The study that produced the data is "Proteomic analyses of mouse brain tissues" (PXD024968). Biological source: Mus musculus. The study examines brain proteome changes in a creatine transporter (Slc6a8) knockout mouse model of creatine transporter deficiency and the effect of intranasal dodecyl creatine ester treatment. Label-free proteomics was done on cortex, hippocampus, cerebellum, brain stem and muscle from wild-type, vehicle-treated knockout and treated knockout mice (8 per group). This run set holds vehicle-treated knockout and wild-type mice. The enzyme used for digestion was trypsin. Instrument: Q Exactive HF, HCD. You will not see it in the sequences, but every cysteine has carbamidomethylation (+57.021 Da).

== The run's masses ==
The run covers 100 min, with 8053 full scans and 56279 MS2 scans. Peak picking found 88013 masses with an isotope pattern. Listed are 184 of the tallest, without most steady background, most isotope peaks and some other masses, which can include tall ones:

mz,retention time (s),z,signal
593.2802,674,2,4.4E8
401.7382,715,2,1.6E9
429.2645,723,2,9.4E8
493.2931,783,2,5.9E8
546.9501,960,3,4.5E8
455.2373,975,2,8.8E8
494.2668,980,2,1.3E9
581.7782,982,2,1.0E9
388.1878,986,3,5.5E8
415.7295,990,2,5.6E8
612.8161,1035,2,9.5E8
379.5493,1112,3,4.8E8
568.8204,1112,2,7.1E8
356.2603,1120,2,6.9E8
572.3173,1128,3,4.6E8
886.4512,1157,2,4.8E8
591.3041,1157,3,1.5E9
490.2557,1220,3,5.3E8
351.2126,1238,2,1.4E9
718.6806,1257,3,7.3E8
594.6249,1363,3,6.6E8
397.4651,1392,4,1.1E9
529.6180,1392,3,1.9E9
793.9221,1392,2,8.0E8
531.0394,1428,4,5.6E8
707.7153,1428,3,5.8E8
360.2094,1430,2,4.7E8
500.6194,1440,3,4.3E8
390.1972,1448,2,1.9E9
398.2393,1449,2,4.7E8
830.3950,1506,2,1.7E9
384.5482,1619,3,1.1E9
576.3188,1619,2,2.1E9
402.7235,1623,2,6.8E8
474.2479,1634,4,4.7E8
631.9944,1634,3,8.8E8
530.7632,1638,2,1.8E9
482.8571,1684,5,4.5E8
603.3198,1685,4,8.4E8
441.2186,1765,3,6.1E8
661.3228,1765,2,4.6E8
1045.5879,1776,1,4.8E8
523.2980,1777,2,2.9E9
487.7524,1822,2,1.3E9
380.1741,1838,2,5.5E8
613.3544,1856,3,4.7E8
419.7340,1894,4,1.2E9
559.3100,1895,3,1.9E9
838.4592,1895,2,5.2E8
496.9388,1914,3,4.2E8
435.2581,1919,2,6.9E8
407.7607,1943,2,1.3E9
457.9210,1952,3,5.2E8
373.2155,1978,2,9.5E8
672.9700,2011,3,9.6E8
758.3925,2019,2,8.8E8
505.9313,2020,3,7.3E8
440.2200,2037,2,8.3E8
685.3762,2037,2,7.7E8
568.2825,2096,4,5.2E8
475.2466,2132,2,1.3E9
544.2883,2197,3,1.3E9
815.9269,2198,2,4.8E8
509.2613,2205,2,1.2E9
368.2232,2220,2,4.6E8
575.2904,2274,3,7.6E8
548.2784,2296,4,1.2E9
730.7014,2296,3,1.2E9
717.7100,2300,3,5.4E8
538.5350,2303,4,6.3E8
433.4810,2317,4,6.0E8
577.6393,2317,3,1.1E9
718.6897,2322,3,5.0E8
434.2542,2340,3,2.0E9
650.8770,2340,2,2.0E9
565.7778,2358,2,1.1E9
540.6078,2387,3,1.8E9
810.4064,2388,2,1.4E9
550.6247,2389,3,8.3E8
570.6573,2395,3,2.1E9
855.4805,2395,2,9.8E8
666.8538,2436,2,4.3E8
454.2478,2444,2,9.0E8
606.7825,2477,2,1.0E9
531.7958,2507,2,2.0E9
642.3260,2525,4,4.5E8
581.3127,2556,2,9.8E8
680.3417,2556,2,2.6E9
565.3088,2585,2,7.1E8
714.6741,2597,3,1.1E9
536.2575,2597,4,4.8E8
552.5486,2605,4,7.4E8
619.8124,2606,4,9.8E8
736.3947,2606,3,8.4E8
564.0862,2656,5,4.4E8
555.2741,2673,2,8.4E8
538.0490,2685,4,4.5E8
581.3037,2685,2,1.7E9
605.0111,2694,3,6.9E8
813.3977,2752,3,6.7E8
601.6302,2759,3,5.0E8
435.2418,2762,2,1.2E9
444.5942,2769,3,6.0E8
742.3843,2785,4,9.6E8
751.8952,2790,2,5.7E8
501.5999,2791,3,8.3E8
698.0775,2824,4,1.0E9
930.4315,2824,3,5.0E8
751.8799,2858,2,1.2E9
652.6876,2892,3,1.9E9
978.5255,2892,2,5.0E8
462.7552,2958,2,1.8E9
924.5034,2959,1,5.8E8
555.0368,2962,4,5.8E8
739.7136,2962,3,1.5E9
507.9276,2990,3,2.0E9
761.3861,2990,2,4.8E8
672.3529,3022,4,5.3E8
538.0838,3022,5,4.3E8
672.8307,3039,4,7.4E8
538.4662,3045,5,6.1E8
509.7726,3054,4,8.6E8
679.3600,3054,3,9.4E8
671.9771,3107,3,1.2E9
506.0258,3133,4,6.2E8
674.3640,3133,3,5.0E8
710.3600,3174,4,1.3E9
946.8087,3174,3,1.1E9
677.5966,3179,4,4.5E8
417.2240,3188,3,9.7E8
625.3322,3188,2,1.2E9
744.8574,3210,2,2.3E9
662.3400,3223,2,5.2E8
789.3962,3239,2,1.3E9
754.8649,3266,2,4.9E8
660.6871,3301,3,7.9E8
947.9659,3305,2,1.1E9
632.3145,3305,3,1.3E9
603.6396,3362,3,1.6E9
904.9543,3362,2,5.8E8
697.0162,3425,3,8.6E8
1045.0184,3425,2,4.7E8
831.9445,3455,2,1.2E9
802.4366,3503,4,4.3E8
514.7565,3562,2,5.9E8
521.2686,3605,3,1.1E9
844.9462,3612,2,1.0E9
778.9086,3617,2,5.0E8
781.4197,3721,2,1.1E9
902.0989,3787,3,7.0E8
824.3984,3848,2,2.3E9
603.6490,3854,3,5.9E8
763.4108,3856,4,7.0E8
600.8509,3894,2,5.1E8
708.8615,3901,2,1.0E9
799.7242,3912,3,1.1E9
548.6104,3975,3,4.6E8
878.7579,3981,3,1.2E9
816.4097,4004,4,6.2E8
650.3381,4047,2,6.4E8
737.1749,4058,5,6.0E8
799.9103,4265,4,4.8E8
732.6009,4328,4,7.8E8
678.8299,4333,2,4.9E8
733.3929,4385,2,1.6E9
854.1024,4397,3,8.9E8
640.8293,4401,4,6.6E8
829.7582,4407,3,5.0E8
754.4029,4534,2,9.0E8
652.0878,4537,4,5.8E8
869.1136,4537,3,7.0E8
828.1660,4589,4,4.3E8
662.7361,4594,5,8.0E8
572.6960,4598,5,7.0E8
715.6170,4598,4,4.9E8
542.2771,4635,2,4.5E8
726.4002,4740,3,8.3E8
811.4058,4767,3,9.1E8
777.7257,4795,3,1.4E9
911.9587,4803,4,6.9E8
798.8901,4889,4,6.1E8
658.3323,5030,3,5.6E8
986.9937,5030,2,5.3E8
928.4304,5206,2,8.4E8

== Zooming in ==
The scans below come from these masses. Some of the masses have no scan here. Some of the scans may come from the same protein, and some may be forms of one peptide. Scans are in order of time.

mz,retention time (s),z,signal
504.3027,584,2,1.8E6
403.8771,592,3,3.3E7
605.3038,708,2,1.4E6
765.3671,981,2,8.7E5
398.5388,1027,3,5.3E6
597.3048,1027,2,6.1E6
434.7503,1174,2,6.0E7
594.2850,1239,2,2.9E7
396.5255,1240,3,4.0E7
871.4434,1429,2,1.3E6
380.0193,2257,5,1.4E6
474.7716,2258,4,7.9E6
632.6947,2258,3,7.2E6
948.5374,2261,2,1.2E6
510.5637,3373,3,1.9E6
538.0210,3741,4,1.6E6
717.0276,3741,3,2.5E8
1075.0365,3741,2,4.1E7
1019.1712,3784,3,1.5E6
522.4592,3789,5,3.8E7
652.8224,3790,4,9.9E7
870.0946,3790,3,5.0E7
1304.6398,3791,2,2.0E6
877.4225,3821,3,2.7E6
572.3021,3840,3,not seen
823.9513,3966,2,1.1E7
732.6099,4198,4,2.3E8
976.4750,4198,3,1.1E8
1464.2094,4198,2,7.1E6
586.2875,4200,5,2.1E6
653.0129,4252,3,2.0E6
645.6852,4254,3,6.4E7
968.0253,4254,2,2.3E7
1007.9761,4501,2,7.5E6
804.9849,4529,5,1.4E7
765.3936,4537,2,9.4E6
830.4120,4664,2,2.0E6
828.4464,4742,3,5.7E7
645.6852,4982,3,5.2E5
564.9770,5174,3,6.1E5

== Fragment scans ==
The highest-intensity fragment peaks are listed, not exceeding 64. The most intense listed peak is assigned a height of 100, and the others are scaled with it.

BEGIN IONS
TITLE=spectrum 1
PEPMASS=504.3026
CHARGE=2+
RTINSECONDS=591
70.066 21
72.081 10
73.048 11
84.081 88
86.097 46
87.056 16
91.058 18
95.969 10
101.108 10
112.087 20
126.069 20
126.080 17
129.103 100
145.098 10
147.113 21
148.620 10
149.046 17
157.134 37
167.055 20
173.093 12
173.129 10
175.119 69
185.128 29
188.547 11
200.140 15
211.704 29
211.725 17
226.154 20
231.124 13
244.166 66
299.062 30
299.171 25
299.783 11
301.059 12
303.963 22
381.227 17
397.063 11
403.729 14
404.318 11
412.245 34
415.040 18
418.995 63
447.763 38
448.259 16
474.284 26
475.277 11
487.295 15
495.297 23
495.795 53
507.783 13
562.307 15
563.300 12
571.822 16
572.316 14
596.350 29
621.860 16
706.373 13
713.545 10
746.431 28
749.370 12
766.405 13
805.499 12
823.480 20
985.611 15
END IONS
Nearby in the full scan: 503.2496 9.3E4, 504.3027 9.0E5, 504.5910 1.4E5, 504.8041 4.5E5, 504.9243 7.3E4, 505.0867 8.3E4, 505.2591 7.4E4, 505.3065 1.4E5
Candidate: LANLSKHPK 99%
Source protein: Creatine kinase M-type (Ckm, P07310)
Peak labels: 129.103 = y1-H2O+ | 84.081 = immonium K-NH3 | 244.166 = y2+ | 495.795 = prec-NH3++ | 86.097 = immonium L/I | 447.763 = y8++ | 157.134 = a2+ | 412.245 = y7++ | 185.128 = b2+ | 596.350 = y5+ | 746.431 = b7-H2O+ | 299.171 = b3+ | 495.297 = prec-H2O++ | 70.066 = immonium P | 147.113 = y1+ | 226.154 = y2-H2O+ | 823.480 = y7+ | 381.227 = y3+ | 87.056 = immonium N | 403.729 = y7-NH3++ | 101.108 = immonium K

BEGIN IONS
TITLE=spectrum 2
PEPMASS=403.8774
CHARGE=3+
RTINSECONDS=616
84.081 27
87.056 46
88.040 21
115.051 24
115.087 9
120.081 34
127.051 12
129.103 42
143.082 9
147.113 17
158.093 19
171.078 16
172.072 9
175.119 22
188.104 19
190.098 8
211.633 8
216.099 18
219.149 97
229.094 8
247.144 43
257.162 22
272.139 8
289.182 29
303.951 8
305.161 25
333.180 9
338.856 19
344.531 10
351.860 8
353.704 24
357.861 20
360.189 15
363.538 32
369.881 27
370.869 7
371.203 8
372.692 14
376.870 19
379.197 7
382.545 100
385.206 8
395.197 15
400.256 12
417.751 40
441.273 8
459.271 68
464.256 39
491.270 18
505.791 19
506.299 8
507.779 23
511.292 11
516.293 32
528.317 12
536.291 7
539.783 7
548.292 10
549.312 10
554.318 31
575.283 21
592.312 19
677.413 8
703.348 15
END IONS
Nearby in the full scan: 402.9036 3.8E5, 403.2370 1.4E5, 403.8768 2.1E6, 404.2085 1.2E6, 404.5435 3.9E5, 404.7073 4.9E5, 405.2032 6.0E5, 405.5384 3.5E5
Candidate: GGNM[Oxidation]KEVFRR 80% or GGNM[Oxidation]KRVFER 15%
Another sequence also explains some of the peaks.
Source protein: Creatine kinase M-type (Ckm, P07310), if the peptide is right
Peak labels for the leading candidate: 382.545 = prec-CH4SO+++ | 459.271 = y7-CH4SO++ | 87.056 = a2+ | 417.751 = y6++ | 120.081 = immonium F | 516.293 = y8-CH4SO++ | 289.182 = y4++ | 84.081 = immonium K-NH3 | 353.704 = y5++ | 115.051 = b2+ | 175.119 = y1+ | 158.093 = y1-NH3+ | 491.270 = y7++ | 548.292 = y8++ | 229.094 = b3+ | 539.783 = y8-NH3++

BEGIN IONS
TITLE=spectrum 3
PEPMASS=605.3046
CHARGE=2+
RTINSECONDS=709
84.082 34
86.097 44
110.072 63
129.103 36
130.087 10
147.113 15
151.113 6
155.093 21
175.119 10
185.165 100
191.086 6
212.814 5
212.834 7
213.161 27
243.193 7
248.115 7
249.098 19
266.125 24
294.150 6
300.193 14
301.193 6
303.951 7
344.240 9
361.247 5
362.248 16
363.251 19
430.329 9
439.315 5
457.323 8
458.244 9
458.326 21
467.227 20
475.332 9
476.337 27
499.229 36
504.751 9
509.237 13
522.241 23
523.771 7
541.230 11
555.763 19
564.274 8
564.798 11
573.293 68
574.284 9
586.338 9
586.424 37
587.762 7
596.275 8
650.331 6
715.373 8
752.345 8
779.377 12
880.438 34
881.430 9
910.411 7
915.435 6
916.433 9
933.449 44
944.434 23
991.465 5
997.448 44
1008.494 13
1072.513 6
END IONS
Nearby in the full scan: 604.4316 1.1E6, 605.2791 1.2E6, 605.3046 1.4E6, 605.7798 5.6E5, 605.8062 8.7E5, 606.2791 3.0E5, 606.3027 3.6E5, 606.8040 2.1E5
Candidate: VISMEKGGNM[Oxidation]K 99%
Source protein: Creatine kinase M-type (Ckm, P07310) (or a close relative)
Peak labels: 185.165 = a2+ | 86.097 = immonium L/I | 933.449 = y9-CH4SO+ | 997.448 = y9+ | 499.229 = y9++ | 129.103 = y1-H2O+ | 84.082 = immonium K-NH3 | 213.161 = b2+ | 522.241 = y5+ | 467.227 = y9-CH4SO++ | 147.113 = y1+ | 300.193 = b3+ | 779.377 = y7+ | 130.087 = y1-NH3+ | 586.338 = y6-CH4SO+ | 715.373 = y7-CH4SO+ | 910.411 = y8+ | 294.150 = y2+ | 650.331 = y6+

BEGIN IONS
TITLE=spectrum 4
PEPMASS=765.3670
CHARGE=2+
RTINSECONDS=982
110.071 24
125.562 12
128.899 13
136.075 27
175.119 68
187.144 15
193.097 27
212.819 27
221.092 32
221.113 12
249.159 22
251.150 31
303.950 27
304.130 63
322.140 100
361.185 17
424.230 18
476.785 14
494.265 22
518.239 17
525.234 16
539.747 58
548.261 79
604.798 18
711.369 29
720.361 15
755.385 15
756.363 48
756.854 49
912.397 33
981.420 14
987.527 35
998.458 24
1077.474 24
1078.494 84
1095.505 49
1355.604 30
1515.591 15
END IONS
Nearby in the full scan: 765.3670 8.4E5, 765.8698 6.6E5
Candidate: GYTLPPHCSRGER 99%
Source protein: Creatine kinase M-type (Ckm, P07310)
Peak labels: 322.140 = b3+ | 1078.494 = y9-NH3+ | 548.261 = y9++ | 175.119 = y1+ | 304.130 = b3-H2O+ | 539.747 = y9-NH3++ | 1095.505 = y9+ | 756.854 = prec-NH3++ | 756.363 = prec-H2O++ | 221.092 = b2+ | 1355.604 = b12+ | 136.075 = immonium Y | 193.097 = a2+ | 110.071 = immonium H | 998.458 = y8+ | 604.798 = y10++ | 361.185 = y3+ | 981.420 = y8-NH3+

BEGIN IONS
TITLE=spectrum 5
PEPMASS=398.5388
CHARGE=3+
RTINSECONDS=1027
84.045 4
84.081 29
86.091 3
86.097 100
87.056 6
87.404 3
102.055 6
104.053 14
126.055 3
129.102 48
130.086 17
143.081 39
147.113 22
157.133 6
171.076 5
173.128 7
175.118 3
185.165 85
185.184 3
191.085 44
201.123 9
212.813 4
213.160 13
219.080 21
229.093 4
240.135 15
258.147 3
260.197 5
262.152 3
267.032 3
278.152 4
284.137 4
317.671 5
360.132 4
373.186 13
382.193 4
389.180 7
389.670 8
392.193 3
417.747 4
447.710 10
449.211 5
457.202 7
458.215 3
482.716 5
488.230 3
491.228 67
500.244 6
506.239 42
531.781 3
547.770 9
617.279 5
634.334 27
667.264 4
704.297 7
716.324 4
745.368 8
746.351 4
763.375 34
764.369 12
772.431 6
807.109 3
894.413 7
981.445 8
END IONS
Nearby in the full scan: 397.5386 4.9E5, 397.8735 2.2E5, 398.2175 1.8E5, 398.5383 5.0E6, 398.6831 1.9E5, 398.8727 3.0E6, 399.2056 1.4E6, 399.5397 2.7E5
Compared with scan 3, this peptide measures about 16.00 Da lighter. Shared peaks include that scan's b2+ and y1+. Shifted by that mass: scan 3's y2+ to 278.152, y5+ to 506.239, y6+ to 634.334, y7+ to 763.375, y8+ to 894.413.
Candidate: VISMEKGGNMK 99%
Source protein: Creatine kinase M-type (Ckm, P07310) (or a close relative)
Peak labels: 86.097 = immonium L/I | 185.165 = a2+ | 491.228 = y9++ | 129.102 = y1-H2O+ | 191.085 = int. SM-CO | 506.239 = y5+ | 763.375 = y7+ | 84.081 = immonium K-NH3 | 634.334 = y6+ | 147.113 = y1+ | 219.080 = int. SM | 130.086 = y1-NH3+ | 240.135 = int. EK-H2O | 104.053 = immonium M | 213.160 = b2+ | 373.186 = y7-H2O++ | 447.710 = y8++ | 547.770 = y10++ | 201.123 = int. IS | 981.445 = y9+ | 745.368 = y7-H2O+ | 894.413 = y8+ | 173.128 = int. IS-CO | 102.055 = immonium E | 87.056 = immonium N | 482.716 = y9-NH3++ | 449.211 = y4+ | 317.671 = y6++ | 360.132 = int. GGNM | 746.351 = y7-NH3+ | 229.093 = int. GGN | 382.193 = y7++ | 84.045 = immonium E-H2O | 278.152 = y2+ | 392.193 = y3+ | 258.147 = int. EK

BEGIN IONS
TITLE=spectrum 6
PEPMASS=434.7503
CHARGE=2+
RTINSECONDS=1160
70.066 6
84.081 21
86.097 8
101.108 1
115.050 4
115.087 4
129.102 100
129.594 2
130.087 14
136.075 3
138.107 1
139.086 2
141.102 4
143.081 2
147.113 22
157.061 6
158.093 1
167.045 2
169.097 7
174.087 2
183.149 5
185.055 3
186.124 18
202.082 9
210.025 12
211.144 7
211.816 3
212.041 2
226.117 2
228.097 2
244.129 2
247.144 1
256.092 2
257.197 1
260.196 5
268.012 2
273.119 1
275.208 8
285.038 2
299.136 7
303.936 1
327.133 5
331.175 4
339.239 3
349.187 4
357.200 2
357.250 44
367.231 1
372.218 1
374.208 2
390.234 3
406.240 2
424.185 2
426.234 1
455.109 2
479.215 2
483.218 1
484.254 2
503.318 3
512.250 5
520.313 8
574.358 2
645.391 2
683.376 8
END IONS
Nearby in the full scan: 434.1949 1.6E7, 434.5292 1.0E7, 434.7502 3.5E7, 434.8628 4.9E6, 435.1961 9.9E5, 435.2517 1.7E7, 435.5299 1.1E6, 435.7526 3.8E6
Candidate: GKYYPLK 99%
Source protein: Creatine kinase M-type (Ckm, P07310)
Peak labels: 129.102 = y1-H2O+ | 357.250 = y3+ | 147.113 = y1+ | 84.081 = immonium K-NH3 | 186.124 = b2+ | 130.087 = y1-NH3+ | 86.097 = immonium L/I | 683.376 = y5+ | 520.313 = y4+ | 169.097 = b2-NH3+ | 70.066 = immonium P | 512.250 = b4+ | 260.196 = y2+ | 349.187 = b3+ | 331.175 = b3-H2O+ | 136.075 = immonium Y | 339.239 = y3-H2O+ | 424.185 = int. YYP | 484.254 = a4+ | 406.240 = y6++ | 374.208 = int. YPL | 101.108 = immonium K | 426.234 = prec-NH3++

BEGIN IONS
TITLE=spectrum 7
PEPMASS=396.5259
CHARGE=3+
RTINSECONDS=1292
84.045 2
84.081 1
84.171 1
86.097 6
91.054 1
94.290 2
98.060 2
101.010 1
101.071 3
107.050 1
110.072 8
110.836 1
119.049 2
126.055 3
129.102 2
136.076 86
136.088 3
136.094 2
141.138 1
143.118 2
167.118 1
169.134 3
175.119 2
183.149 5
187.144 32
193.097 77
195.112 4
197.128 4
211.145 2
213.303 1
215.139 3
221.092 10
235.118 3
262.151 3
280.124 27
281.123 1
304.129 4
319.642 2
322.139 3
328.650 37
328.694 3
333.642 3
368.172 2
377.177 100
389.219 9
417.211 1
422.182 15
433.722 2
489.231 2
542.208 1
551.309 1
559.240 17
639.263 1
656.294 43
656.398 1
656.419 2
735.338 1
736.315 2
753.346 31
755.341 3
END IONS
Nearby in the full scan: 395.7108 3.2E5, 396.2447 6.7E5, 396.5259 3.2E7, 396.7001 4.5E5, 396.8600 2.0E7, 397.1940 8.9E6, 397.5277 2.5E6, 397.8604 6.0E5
Compared with scan 4, this peptide measures about 342.16 Da lighter. Shared peaks include that scan's b2+, b3+ and y1+. Shifted by that mass, divided by the ion's charge: that scan's y8+ to 656.294 (y5+ here), y9+ to 753.346 (y6+ here), y9++ to 377.177 (y6++ here), y10++ to 433.722 (y7++ here).
Candidate: GYTLPPHCSR 99%
Source protein: Creatine kinase M-type (Ckm, P07310)
Peak labels: 377.177 = y6++ | 136.076 = immonium Y | 193.097 = a2+ | 656.294 = y5+ | 328.650 = y5++ | 187.144 = int. TL-CO | 753.346 = y6+ | 280.124 = y4++ | 559.240 = y4+ | 422.182 = y3+ | 221.092 = b2+ | 110.072 = immonium H | 86.097 = immonium L/I | 183.149 = int. LP-CO | 195.112 = int. PP | 197.128 = int. TL-H2O | 304.129 = b3-H2O+ | 215.139 = int. TL | 262.151 = y2+ | 235.118 = int. PH | 322.139 = b3+ | 175.119 = y1+ | 211.145 = int. LP | 736.315 = y6-NH3+ | 368.172 = y6-H2O++ | 319.642 = y5-H2O++ | 433.722 = y7++ | 167.118 = int. PP-CO | 417.211 = b4-H2O+ | 735.338 = y6-H2O+ | 639.263 = y5-NH3+

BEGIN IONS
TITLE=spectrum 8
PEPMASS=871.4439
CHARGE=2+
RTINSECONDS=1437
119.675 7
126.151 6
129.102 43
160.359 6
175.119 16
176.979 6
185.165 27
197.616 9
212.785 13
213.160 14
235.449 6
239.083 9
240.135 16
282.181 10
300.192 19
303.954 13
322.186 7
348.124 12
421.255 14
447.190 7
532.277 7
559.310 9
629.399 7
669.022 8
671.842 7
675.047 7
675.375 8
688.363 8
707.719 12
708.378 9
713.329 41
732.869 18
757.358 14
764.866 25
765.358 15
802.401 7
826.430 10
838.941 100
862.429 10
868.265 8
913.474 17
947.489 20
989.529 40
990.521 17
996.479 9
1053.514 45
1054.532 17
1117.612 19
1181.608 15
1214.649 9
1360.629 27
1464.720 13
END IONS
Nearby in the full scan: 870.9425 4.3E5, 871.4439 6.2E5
Candidate: VISMEKGGNM[Oxidation]KEVFR at M+1 99%
Source protein: Creatine kinase M-type (Ckm, P07310)
Peak labels: 838.941 = prec-CH4SO++ | 1053.514 = y9+ | 185.165 = a2+ | 764.866 = y13++ | 300.192 = b3+ | 1117.612 = y10-CH4SO+ | 732.869 = y13-CH4SO++ | 175.119 = y1+ | 1181.608 = y10+ | 421.255 = y3+ | 213.160 = b2+ | 1464.720 = y13-CH4SO+ | 348.124 = int. SME | 282.181 = b3-H2O+ | 862.429 = prec-NH3++ | 688.363 = b6+ | 322.186 = y2+

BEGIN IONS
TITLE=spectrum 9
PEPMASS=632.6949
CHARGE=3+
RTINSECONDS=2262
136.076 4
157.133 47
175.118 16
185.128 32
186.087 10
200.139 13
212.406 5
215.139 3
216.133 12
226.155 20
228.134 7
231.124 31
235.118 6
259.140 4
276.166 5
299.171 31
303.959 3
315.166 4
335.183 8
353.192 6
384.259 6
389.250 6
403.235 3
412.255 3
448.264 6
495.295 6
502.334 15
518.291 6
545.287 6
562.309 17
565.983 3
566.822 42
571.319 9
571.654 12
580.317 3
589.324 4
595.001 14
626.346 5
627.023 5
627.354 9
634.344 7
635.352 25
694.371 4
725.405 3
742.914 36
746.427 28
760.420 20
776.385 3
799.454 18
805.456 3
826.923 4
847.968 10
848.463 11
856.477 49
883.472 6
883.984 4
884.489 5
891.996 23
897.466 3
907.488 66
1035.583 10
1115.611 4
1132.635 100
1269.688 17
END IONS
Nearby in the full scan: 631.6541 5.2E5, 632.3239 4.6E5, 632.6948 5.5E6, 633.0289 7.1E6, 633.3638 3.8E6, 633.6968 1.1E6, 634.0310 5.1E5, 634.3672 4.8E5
Compared with scan 1, the neutral mass is about 888.47 Da heavier. Recurring here: that scan's b2+ and b3+. Shifted by that mass, divided by the ion's charge: scan 1's y1+ to 1035.583 (y8+ here), y2+ to 1132.635 (y9+ here), y3+ to 1269.688 (y10+ here), y7++ to 856.477 (y14++ here), y8++ to 891.996 (y15++ here).
Candidate: LANLSKHPKFEEILTR 99%
Source protein: Creatine kinase M-type (Ckm, P07310)
Peak labels: 1132.635 = y9+ | 907.488 = y7+ | 856.477 = y14++ | 157.133 = a2+ | 566.822 = y9++ | 742.914 = y12++ | 185.128 = b2+ | 299.171 = b3+ | 746.427 = b7-H2O+ | 635.352 = y10++ | 891.996 = y15++ | 760.420 = y6+ | 226.155 = int. PK | 799.454 = y13++ | 1269.688 = y10+ | 175.118 = y1+ | 502.334 = y4+ | 595.001 = y15+++ | 200.139 = int. NL-CO | 571.654 = y14+++ isotope | 216.133 = int. SK | 848.463 = y14-NH3++ isotope | 1035.583 = y8+ | 847.968 = y14-NH3++ | 186.087 = int. AN | 571.319 = y14+++ | 627.354 = prec-NH3+++ isotope | 335.183 = int. SKH-H2O | 228.134 = int. NL | 518.291 = y8++ | 353.192 = int. SKH | 389.250 = y3+ | 235.118 = int. HP | 384.259 = a4+ | 495.295 = b9++ | 626.346 = y10-H2O++ | 627.023 = prec-NH3+++ | 276.166 = y2+ | 1115.611 = y9-NH3+ | 315.166 = int. NLS | 259.140 = y2-NH3+ | 215.139 = int. LT | 412.255 = b4+

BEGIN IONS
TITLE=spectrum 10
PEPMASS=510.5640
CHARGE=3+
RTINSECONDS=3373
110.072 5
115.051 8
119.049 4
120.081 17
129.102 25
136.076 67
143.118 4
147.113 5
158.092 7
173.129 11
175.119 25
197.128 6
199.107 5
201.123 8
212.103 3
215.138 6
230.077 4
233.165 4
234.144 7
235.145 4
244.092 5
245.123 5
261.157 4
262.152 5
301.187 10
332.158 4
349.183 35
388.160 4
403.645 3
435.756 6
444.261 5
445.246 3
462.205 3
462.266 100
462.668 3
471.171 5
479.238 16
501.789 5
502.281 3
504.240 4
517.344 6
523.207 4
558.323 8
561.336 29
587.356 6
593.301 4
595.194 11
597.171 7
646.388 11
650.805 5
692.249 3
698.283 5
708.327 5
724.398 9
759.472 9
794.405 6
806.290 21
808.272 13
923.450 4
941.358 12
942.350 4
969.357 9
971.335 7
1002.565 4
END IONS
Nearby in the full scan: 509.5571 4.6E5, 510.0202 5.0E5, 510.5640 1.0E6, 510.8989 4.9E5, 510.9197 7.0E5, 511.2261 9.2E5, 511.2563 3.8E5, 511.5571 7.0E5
Candidate: GGDDLDPNYVLSSR + a sodium ion in place of a proton (+21.982 Da) (site open) 90%
Source protein: Creatine kinase M-type (Ckm, P07310) (or a close relative)
Peak labels: 462.266 = y4+ | 136.076 = immonium Y | 349.183 = y3+ | 561.336 = y5+ | 175.119 = y1+ | 806.290 = b8+ | 941.358 = a9+ | 595.194 = b6+ | 173.129 = int. LS-CO | 969.357 = b9+ | 724.398 = y6+ | 201.123 = int. LS | 115.051 = b2+ | 158.092 = y1-NH3+ | 444.261 = y4-H2O+ | 262.152 = y2+ | 245.123 = y2-NH3+ | 650.805 = y11++ | 708.327 = y12++ | 230.077 = b3+ | 332.158 = y3-NH3+ | 593.301 = y10++ | 692.249 = b7+ | 212.103 = int. PN | 445.246 = y4-NH3+

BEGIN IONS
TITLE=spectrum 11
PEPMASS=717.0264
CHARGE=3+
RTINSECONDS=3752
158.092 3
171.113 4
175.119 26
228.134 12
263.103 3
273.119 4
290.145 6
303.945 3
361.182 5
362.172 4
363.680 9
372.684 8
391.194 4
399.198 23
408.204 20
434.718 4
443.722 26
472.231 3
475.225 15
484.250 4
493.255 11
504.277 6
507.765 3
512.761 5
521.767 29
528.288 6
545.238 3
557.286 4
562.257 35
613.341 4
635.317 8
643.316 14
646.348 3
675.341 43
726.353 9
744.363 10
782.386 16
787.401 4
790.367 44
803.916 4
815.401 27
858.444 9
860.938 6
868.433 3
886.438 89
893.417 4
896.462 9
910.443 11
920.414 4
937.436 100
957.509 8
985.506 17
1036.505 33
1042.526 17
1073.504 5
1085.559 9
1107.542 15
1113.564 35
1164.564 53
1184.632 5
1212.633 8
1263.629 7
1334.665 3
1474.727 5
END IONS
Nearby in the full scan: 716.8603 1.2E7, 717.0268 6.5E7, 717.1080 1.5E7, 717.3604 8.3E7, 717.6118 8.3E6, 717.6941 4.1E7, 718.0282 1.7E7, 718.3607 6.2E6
Candidate: RGTGGVDTAAVGAVFDISNADR 99%
Source protein: Creatine kinase M-type (Ckm, P07310)
Peak labels: 937.436 = y8+ | 886.438 = b10+ | 1164.564 = y11+ | 790.367 = y7+ | 675.341 = y6+ | 1113.564 = b13+ | 562.257 = y5+ | 1036.505 = y9+ | 521.767 = b12++ | 815.401 = b9+ | 175.119 = y1+ | 443.722 = b10++ | 399.198 = b9-H2O++ | 408.204 = b9++ | 985.506 = b11+ | 1042.526 = b12+ | 1107.542 = y10+ | 475.225 = y4+ | 643.316 = b7+ | 228.134 = int. AVG | 493.255 = b11++ | 744.363 = b8+ | 858.444 = a10+ | 363.680 = b8-H2O++ | 726.353 = b8-H2O+ | 957.509 = a11+ | 372.684 = b8++ | 1212.633 = b14+ | 1263.629 = y12+ | 290.145 = y2+ | 528.288 = b6+ | 1474.727 = b16+ | 361.182 = y3+ | 1184.632 = a14+ | 512.761 = b12-H2O++ | 557.286 = b13++ | 920.414 = y8-NH3+ | 362.172 = int. VFD | 484.250 = b11-H2O++ | 787.401 = a9+ | 171.113 = int. AV | 273.119 = y2-NH3+ | 434.718 = b10-H2O++ | 1334.665 = y13+ | 263.103 = int. FD | 158.092 = b3++ | 868.433 = b10-H2O+

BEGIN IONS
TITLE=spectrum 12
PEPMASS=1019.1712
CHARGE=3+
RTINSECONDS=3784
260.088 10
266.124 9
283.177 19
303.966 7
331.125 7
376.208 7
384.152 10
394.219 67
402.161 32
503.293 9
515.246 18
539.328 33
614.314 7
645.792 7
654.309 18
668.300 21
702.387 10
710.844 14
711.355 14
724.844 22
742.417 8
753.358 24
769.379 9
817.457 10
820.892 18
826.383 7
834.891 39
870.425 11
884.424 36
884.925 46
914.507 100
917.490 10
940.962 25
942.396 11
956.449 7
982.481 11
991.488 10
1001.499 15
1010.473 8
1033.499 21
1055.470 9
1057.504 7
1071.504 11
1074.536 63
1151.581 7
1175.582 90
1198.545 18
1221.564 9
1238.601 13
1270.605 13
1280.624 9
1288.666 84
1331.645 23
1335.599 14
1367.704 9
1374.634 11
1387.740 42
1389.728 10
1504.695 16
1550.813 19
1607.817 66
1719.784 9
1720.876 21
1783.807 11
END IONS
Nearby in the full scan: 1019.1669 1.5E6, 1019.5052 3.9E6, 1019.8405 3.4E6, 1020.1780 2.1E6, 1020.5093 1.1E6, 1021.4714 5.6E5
Candidate: KAGHPFMWNEHLGYVLTCPSNLGTGLR 99%
Source protein: Creatine kinase M-type (Ckm, P07310)
Peak labels: 914.507 = y9+ | 1175.582 = y11+ | 1288.666 = y12+ | 394.219 = b4+ | 1607.817 = y15+ | 1074.536 = y10+ | 884.925 = b15++ isotope | 1387.740 = y13+ | 834.891 = b14++ | 884.424 = b15++ | 940.962 = b16++ | 753.358 = b13++ | 1331.645 = y23++ | 724.844 = b12++ | 668.300 = b11++ | 1550.813 = y14+ | 1198.545 = b10+ | 1335.599 = b11+ | 1071.504 = b18++ | 982.481 = b17-H2O++ | 991.488 = b17++ | 817.457 = y8+ | 503.293 = y5+ | 769.379 = b7+ | 266.124 = int. AGH | 376.208 = b4-H2O+ | 826.383 = b14-NH3++ | 1057.504 = y10-NH3+

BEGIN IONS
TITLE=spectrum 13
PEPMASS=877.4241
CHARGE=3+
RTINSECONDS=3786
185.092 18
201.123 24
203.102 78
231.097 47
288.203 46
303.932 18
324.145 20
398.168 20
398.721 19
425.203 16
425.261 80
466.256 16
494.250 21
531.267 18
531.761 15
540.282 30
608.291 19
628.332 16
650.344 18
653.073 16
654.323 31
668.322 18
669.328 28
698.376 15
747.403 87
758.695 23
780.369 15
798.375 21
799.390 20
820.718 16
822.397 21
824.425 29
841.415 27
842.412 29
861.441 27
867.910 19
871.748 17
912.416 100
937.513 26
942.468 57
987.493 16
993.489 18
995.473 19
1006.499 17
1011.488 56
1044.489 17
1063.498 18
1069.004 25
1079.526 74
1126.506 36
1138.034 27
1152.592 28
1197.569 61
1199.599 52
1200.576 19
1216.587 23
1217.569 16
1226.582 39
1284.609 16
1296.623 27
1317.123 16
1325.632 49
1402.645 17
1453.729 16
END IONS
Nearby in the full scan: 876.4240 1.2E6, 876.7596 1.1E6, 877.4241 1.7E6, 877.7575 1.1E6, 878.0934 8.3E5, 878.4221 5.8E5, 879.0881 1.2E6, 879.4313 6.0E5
Candidate: GIWHNDNKSFLVWVNEEDHLR, carrying a sodium ion in place of a proton (+21.982 Da) at an undetermined site 90%
Source protein: Creatine kinase M-type (Ckm, P07310)
Peak labels: 912.416 = y7+ | 425.261 = y3+ | 1197.569 = y9+ | 1011.488 = y8+ | 288.203 = y2+ | 540.282 = y4+ | 669.328 = y5+ | 1296.623 = y10+ | 1069.004 = y17++ | 758.695 = y18+++ | 494.250 = b4+ | 798.375 = y6+ | 822.397 = y13++ | 608.291 = b5+ | 993.489 = y8-H2O+ | 871.748 = prec-NH3+++ | 820.718 = y19+++ | 466.256 = a4+ | 780.369 = y6-H2O+

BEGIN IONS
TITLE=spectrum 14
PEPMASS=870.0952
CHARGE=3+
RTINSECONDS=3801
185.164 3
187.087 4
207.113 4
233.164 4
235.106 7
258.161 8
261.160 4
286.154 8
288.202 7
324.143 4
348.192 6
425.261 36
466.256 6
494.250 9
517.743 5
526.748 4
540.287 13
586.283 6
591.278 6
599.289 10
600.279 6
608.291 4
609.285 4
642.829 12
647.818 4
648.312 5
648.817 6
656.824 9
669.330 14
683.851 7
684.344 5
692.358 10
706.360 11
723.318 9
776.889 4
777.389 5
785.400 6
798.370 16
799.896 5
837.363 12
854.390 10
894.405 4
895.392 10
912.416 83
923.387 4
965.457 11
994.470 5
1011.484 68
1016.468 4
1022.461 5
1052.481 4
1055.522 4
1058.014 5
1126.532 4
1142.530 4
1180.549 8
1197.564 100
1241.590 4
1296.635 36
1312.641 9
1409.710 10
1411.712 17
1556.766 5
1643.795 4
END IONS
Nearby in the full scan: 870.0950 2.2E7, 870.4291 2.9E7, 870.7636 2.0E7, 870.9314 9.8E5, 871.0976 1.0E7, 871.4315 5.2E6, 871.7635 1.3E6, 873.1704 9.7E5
Against scan 13, this peptide measures about 21.99 Da lighter. Recurring here: scan 13's y3+, y4+, y5+, y6+, y7+, y8+, y9+ and y10+. Shifted by that mass, divided by the ion's charge: scan 13's y17++ to 1058.014.
Candidate: GIWHNDNKSFLVWVNEEDHLR 99%
Source protein: Creatine kinase M-type (Ckm, P07310)
Peak labels: 1197.564 = y9+ | 912.416 = y7+ | 1011.484 = y8+ | 425.261 = y3+ | 1296.635 = y10+ | 1411.712 = b12+ | 798.370 = y6+ | 669.330 = y5+ | 540.287 = y4+ | 837.363 = b7+ | 965.457 = b8+ | 706.360 = b12++ | 895.392 = y7-NH3+ | 1409.710 = y11+ | 599.289 = y9++ | 723.318 = b6+ | 656.824 = b11++ | 1312.641 = b11+ | 494.250 = b4+ | 258.161 = int. VW-CO | 1180.549 = y9-NH3+ | 286.154 = int. VW | 235.106 = int. SF | 288.202 = y2+ | 600.279 = b10++ | 466.256 = a4+ | 348.192 = int. SFL | 648.817 = y10++ | 648.312 = b11-NH3++ | 517.743 = b9-H2O++ | 1058.014 = y17++ | 1556.766 = y12+ | 608.291 = b5+ | 894.405 = y7-H2O+ | 233.164 = int. FL-CO | 324.143 = int. WH | 1052.481 = b9+ | 1126.532 = y18++ | 1643.795 = y13+ | 647.818 = b11-H2O++ | 526.748 = b9++ | 261.160 = int. FL | 207.113 = int. SF-CO

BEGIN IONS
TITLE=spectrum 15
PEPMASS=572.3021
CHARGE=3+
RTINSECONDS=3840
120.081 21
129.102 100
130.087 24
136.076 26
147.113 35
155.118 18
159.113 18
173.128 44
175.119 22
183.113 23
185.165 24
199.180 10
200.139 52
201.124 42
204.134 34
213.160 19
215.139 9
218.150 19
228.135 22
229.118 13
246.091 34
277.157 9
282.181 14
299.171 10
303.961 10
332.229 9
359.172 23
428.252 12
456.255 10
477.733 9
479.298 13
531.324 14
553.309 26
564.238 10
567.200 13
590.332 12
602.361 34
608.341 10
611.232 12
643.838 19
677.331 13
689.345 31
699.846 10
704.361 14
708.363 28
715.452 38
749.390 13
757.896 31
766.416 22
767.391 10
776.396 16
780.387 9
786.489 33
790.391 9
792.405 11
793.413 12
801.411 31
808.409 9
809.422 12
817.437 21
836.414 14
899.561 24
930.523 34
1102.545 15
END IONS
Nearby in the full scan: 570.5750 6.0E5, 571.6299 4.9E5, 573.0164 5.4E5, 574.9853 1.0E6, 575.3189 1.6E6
Candidate: unidentified

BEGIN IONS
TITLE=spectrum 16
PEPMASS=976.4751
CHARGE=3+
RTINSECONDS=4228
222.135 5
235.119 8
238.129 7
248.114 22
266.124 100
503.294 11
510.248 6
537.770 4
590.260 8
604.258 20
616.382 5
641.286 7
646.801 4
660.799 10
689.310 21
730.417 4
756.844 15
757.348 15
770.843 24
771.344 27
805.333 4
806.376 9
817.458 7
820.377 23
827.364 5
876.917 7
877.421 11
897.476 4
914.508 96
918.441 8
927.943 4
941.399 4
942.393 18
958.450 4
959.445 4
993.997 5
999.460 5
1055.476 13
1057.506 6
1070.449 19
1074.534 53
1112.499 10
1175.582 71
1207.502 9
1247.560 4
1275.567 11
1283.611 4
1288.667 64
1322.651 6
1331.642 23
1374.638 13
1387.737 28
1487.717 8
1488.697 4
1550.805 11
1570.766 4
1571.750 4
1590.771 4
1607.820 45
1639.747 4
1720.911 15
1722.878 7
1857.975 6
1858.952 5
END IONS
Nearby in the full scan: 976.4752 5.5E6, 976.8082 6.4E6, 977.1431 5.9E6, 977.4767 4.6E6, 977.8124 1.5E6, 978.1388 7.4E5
Compared with scan 12, this peptide measures about 128.09 Da lighter. The peaks in common include that scan's y9+, y10+, y11+, y12+, y13+, y14+, y15+ and y23++. Moved by the same mass, divided by the ion's charge: that scan's b4+ to 266.124 (b3+ here), b7+ to 641.286 (b6+ here), b10+ to 1070.449 (b9+ here), b11+ to 1207.502 (b10+ here), b11++ to 604.258 (b10++ here).
Candidate: AGHPFMWNEHLGYVLTCPSNLGTGLR 99%
Source protein: Creatine kinase M-type (Ckm, P07310)
Peak labels: 266.124 = b3+ | 914.508 = y9+ | 1175.582 = y11+ | 1288.667 = y12+ | 1074.534 = y10+ | 1607.820 = y15+ | 1387.737 = y13+ | 771.344 = b13++ isotope | 770.843 = b13++ | 820.377 = b14++ | 1331.642 = y23++ | 248.114 = b3-H2O+ | 689.310 = b12++ | 604.258 = b10++ | 1070.449 = b9+ | 1720.911 = y16+ | 1550.805 = y14+ | 503.294 = y5+ | 877.421 = b15++ isotope | 660.799 = b11++ | 1207.502 = b10+ | 918.441 = b16-H2O++ | 235.119 = int. HP | 876.917 = b15++ | 238.129 = a3+ | 641.286 = b6+ | 817.458 = y8+ | 510.248 = b5+ | 1857.975 = y17+ | 1322.651 = y23-H2O++ | 1057.506 = y10-NH3+ | 616.382 = y6+ | 827.364 = b7+ | 993.997 = y18++ | 941.399 = b8+ | 1639.747 = b14+ | 730.417 = y7+ | 537.770 = y10++ | 897.476 = y9-NH3+ | 805.333 = int. PFMWNE

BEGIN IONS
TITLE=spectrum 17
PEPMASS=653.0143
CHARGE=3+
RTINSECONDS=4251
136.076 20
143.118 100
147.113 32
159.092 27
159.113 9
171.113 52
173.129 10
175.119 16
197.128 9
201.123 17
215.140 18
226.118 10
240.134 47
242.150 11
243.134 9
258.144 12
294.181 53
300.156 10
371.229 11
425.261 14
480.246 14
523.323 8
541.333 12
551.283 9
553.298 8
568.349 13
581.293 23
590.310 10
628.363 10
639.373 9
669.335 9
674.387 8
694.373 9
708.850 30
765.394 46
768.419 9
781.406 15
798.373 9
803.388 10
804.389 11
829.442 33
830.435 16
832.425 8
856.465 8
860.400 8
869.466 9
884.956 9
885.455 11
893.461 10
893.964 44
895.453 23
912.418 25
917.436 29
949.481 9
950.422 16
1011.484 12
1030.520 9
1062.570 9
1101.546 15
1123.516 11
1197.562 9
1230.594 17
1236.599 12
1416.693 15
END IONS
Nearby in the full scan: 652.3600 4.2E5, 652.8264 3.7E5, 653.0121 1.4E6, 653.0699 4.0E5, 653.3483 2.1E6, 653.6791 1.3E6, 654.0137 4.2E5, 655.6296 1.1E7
Candidate: no reliable match

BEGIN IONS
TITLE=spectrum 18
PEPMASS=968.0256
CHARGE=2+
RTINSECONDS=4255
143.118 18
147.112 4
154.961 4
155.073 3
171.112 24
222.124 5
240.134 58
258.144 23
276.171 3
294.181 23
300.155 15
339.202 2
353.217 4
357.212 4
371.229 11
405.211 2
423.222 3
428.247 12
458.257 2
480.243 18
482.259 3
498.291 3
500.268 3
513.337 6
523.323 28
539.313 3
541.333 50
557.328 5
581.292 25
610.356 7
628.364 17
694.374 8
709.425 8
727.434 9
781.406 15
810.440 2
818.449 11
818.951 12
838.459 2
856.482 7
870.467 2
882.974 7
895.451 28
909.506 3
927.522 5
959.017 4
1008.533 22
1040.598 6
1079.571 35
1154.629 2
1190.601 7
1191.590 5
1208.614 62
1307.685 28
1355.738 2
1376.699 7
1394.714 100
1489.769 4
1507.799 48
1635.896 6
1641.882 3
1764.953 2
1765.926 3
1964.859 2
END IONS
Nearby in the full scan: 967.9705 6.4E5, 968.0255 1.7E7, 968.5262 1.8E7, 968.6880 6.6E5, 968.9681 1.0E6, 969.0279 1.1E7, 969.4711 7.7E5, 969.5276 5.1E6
Candidate: AVEKLSVEALNSLTGEFK 99%
Source protein: Creatine kinase M-type (Ckm, P07310)
Peak labels: 1394.714 = y13+ | 1208.614 = y11+ | 240.134 = int. EK-H2O | 541.333 = b5+ | 1507.799 = y14+ | 1079.571 = y10+ | 523.323 = b5-H2O+ | 895.451 = y8+ | 1307.685 = y12+ | 581.292 = y5+ | 171.112 = b2+ | 294.181 = y2+ | 258.144 = int. EK | 1008.533 = y9+ | 143.118 = a2+ | 480.243 = y4+ | 628.364 = b6+ | 300.155 = b3+ | 781.406 = y7+ | 818.951 = y15++ isotope | 428.247 = b4+ | 371.229 = int. EKL | 818.449 = y15++ | 727.434 = b7+ | 709.425 = b7-H2O+ | 694.374 = y6+ | 882.974 = y16++ | 1190.601 = y11-H2O+ | 856.482 = b8+ | 1376.699 = y13-H2O+ | 610.356 = b6-H2O+ | 513.337 = a5+ | 1040.598 = b10+ | 1635.896 = y15+ | 1191.590 = y11-NH3+ | 927.522 = b9+ | 147.112 = y1+ | 353.217 = int. EKL-H2O | 357.212 = int. VEK | 959.017 = prec-H2O++ | 423.222 = y3+ | 276.171 = y2-H2O+ | 1641.882 = b16+ | 909.506 = b9-H2O+ | 1154.629 = b11+ | 339.202 = int. VEK-H2O | 838.459 = b8-H2O+ | 458.257 = int. EKLS | 1764.953 = y16+ | 405.211 = y3-H2O+

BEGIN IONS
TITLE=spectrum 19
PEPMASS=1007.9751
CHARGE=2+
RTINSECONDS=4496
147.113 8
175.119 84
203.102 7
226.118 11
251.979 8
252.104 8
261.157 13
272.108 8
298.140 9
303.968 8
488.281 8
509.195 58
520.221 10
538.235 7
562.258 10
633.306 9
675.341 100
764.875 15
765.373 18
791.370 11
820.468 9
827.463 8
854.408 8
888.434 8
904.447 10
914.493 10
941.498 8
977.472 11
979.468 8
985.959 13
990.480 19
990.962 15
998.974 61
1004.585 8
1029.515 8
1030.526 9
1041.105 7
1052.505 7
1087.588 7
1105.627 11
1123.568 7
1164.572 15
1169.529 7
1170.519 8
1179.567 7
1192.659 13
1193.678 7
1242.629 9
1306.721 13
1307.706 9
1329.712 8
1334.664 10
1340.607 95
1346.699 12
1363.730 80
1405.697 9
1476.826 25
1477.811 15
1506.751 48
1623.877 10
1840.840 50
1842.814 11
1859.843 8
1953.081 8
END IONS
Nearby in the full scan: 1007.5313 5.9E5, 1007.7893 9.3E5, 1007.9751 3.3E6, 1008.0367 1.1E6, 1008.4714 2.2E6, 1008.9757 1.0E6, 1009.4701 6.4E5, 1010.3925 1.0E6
Candidate: GTGGVDTAAVGAVFDISNADR plus a sodium ion in place of a proton (+21.982 Da), site not determined 40%
Source protein: Creatine kinase M-type (Ckm, P07310), if the peptide is right
Peak labels: 675.341 = y6+ | 1340.607 = b15+ | 175.119 = y1+ | 998.974 = prec-H2O++ | 509.195 = b6+ | 1840.840 = b20+ | 1506.751 = y15+ | 1164.572 = y11+ | 562.258 = y5+ | 1334.664 = y13+ | 1405.697 = y14+ | 979.468 = y20++

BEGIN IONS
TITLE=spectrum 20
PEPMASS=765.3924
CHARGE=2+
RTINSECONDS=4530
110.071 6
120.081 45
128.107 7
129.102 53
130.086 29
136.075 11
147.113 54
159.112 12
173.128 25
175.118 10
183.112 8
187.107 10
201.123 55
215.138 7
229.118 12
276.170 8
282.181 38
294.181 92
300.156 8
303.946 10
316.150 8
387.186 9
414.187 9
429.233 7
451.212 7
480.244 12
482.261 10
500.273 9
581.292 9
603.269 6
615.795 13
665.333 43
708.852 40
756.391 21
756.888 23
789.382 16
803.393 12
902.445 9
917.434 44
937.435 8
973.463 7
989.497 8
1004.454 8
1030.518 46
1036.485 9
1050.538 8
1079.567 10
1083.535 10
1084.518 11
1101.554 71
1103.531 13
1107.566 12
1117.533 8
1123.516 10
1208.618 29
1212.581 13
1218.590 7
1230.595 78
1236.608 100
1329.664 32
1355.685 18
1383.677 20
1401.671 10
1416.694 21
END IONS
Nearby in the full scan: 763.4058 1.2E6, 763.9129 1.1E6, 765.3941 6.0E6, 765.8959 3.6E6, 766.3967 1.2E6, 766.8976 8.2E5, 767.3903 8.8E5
Candidate: unknown

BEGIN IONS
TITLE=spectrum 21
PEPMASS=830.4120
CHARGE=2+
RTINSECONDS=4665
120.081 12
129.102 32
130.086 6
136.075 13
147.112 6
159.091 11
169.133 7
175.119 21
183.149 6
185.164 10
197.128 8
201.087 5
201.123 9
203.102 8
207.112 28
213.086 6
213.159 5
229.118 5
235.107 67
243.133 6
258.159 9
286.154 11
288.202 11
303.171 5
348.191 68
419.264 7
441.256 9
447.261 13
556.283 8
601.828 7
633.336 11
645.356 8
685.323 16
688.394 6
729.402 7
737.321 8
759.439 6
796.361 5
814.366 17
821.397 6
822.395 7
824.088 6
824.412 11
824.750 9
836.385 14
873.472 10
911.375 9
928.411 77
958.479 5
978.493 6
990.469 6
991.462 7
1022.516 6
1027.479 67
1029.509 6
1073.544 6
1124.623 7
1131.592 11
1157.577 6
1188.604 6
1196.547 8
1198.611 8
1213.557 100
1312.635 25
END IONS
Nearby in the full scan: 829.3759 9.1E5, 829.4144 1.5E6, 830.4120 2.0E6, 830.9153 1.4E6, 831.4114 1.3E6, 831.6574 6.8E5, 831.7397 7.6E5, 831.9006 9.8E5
Candidate: SFLVWVNEEDH[Oxidation]LR 90%
Source protein: Creatine kinase M-type (Ckm, P07310)
Peak labels: 1213.557 = y9+ | 928.411 = y7+ | 348.191 = b3+ | 235.107 = b2+ | 1027.479 = y8+ | 207.112 = a2+ | 1312.635 = y10+ | 175.119 = y1+ | 814.366 = y6+ | 685.323 = y5+ | 447.261 = b4+ | 120.081 = immonium F | 288.202 = y2+ | 159.091 = immonium W | 633.336 = b5+ | 286.154 = int. VW | 185.164 = int. LV-CO | 441.256 = y3+ | 258.159 = int. VW-CO | 556.283 = y4+ | 419.264 = a4+ | 821.397 = prec-H2O++ | 796.361 = y6-H2O+ | 213.159 = int. LV

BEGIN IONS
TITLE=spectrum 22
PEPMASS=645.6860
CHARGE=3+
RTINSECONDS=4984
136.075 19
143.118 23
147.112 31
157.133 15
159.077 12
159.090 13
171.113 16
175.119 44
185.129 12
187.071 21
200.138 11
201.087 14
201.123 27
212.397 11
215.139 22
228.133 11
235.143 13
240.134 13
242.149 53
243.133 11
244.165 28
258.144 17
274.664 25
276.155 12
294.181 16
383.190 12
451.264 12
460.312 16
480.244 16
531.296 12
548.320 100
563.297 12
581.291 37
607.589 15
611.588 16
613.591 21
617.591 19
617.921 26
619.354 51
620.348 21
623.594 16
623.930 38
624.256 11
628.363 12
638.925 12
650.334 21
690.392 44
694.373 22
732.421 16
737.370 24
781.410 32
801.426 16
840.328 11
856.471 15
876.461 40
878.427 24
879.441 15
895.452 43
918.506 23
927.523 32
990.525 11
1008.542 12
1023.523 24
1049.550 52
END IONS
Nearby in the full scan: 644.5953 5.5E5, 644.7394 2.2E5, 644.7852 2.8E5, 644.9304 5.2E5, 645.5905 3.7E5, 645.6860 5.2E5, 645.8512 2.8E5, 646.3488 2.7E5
Same neutral mass as scan 18, at another charge, but 12 min later. Recurring here: scan 18's y1+, y2+, y4+, y5+, y6+, y7+, y8+ and y9+.
Candidate: AVEKLSVEALNSLTGEFK 99%
Source protein: Creatine kinase M-type (Ckm, P07310)
Peak labels: 895.452 = y8+ | 581.291 = y5+ | 781.410 = y7+ | 927.523 = b9+ | 147.112 = y1+ | 878.427 = y8-NH3+ | 143.118 = a2+ | 694.373 = y6+ | 480.244 = y4+ | 171.113 = b2+ | 294.181 = y2+ | 856.471 = b8+ | 628.363 = b6+ | 1008.542 = y9+ | 990.525 = y9-H2O+

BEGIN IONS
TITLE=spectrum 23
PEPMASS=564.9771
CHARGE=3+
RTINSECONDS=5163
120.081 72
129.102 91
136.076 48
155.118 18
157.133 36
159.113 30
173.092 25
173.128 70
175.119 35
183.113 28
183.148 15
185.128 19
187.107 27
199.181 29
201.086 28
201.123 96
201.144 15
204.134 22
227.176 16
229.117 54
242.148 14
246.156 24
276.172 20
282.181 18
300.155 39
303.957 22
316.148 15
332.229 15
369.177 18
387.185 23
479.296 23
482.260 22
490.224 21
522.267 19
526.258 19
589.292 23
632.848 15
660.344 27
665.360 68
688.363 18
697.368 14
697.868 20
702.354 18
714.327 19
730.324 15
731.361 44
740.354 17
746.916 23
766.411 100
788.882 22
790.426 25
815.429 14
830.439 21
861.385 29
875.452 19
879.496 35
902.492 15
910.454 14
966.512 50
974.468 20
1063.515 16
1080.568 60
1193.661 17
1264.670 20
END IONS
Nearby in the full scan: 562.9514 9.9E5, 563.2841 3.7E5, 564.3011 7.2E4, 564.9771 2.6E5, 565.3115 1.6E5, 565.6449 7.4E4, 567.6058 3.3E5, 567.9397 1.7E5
Candidate: LSVEALNSLTGEFKGK 99%
Source protein: Creatine kinase M-type (Ckm, P07310)
Peak labels: 766.411 = y7+ | 201.123 = b2+ | 129.102 = y1-H2O+ | 120.081 = immonium F | 173.128 = a2+ | 665.360 = y6+ | 1080.568 = y10+ | 229.117 = int. VE | 966.512 = y9+ | 300.155 = int. VEA | 157.133 = int. AL-CO | 879.496 = y8+ | 201.086 = int. EA | 183.113 = b2-H2O+ | 187.107 = y2-NH3+ | 790.426 = y15++ | 173.092 = int. EA-CO | 479.296 = y4+ | 746.916 = y14++ | 387.185 = int. SVEA | 204.134 = y2+ | 482.260 = b5-H2O+ | 1264.670 = y12+ | 697.868 = y13++ isotope | 276.172 = int. FK | 185.128 = int. AL | 282.181 = b3-H2O+ | 688.363 = y13-H2O++ | 1193.661 = y11+ | 632.848 = y12++ | 332.229 = y3+ | 316.148 = int. SVE | 697.368 = y13++

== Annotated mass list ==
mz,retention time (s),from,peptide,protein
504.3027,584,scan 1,LANLSKHPK,Ckm
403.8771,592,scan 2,GGNM[Oxidation]KEVFRR (uncertain),"Ckm, if the peptide is right"
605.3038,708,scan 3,VISMEKGGNM[Oxidation]K,Ckm (or a close relative)
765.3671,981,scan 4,GYTLPPHCSRGER,Ckm
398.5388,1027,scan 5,VISMEKGGNMK,Ckm (or a close relative)
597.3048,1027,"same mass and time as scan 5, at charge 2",VISMEKGGNMK,Ckm (or a close relative)
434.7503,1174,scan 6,GKYYPLK,Ckm
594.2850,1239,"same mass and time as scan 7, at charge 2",GYTLPPHCSR,Ckm
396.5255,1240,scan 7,GYTLPPHCSR,Ckm
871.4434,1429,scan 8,VISMEKGGNM[Oxidation]KEVFR at M+1,Ckm
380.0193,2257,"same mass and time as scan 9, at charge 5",LANLSKHPKFEEILTR,Ckm
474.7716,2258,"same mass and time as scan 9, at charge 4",LANLSKHPKFEEILTR,Ckm
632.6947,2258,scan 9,LANLSKHPKFEEILTR,Ckm
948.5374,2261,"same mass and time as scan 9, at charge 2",LANLSKHPKFEEILTR,Ckm
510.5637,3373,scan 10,"GGDDLDPNYVLSSR, carrying a sodium ion in place of a proton (+21.982 Da) at an undetermined site",Ckm (or a close relative)
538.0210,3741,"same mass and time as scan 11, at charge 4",RGTGGVDTAAVGAVFDISNADR,Ckm
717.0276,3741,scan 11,RGTGGVDTAAVGAVFDISNADR,Ckm
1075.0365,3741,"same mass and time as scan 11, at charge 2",RGTGGVDTAAVGAVFDISNADR,Ckm
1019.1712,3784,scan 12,KAGHPFMWNEHLGYVLTCPSNLGTGLR,Ckm
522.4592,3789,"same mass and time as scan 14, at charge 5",GIWHNDNKSFLVWVNEEDHLR,Ckm
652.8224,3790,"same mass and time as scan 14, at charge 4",GIWHNDNKSFLVWVNEEDHLR,Ckm
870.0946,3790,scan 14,GIWHNDNKSFLVWVNEEDHLR,Ckm
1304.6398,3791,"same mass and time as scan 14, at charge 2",GIWHNDNKSFLVWVNEEDHLR,Ckm
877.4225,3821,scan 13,GIWHNDNKSFLVWVNEEDHLR with a sodium ion in place of a proton (+21.982 Da) (unlocalised),Ckm
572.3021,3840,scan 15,not assigned,-
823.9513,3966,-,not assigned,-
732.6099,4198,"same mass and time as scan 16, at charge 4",AGHPFMWNEHLGYVLTCPSNLGTGLR,Ckm
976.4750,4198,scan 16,AGHPFMWNEHLGYVLTCPSNLGTGLR,Ckm
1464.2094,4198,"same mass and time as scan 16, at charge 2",AGHPFMWNEHLGYVLTCPSNLGTGLR,Ckm
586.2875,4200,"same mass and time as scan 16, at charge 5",AGHPFMWNEHLGYVLTCPSNLGTGLR,Ckm
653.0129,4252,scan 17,not assigned,-
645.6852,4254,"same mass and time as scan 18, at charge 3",AVEKLSVEALNSLTGEFK,Ckm
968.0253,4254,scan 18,AVEKLSVEALNSLTGEFK,Ckm
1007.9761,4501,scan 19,"GTGGVDTAAVGAVFDISNADR, carrying a sodium ion in place of a proton (+21.982 Da) at an undetermined site (only a guess)","Ckm, if the peptide is right"
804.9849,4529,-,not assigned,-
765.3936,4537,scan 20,not assigned,-
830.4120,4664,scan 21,SFLVWVNEEDH[Oxidation]LR,Ckm
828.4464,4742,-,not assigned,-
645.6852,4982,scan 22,AVEKLSVEALNSLTGEFK,Ckm
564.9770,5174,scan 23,LSVEALNSLTGEFKGK,Ckm

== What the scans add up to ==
- Scans 1, 3, 4, 5, 6, 7, 8, 9, 10, 11, 12, 13, 14, 16, 18, 21, 22 and 23: 15 peptides of Creatine kinase M-type (Ckm, P07310). These scans cover residues 117-130, 139-151, 153-177, 216-251, 266-292, 299-314 and 320-341 of its 381 residues. 2 of the peptides could also come from a close relative. Scans 2 and 19 may belong here too.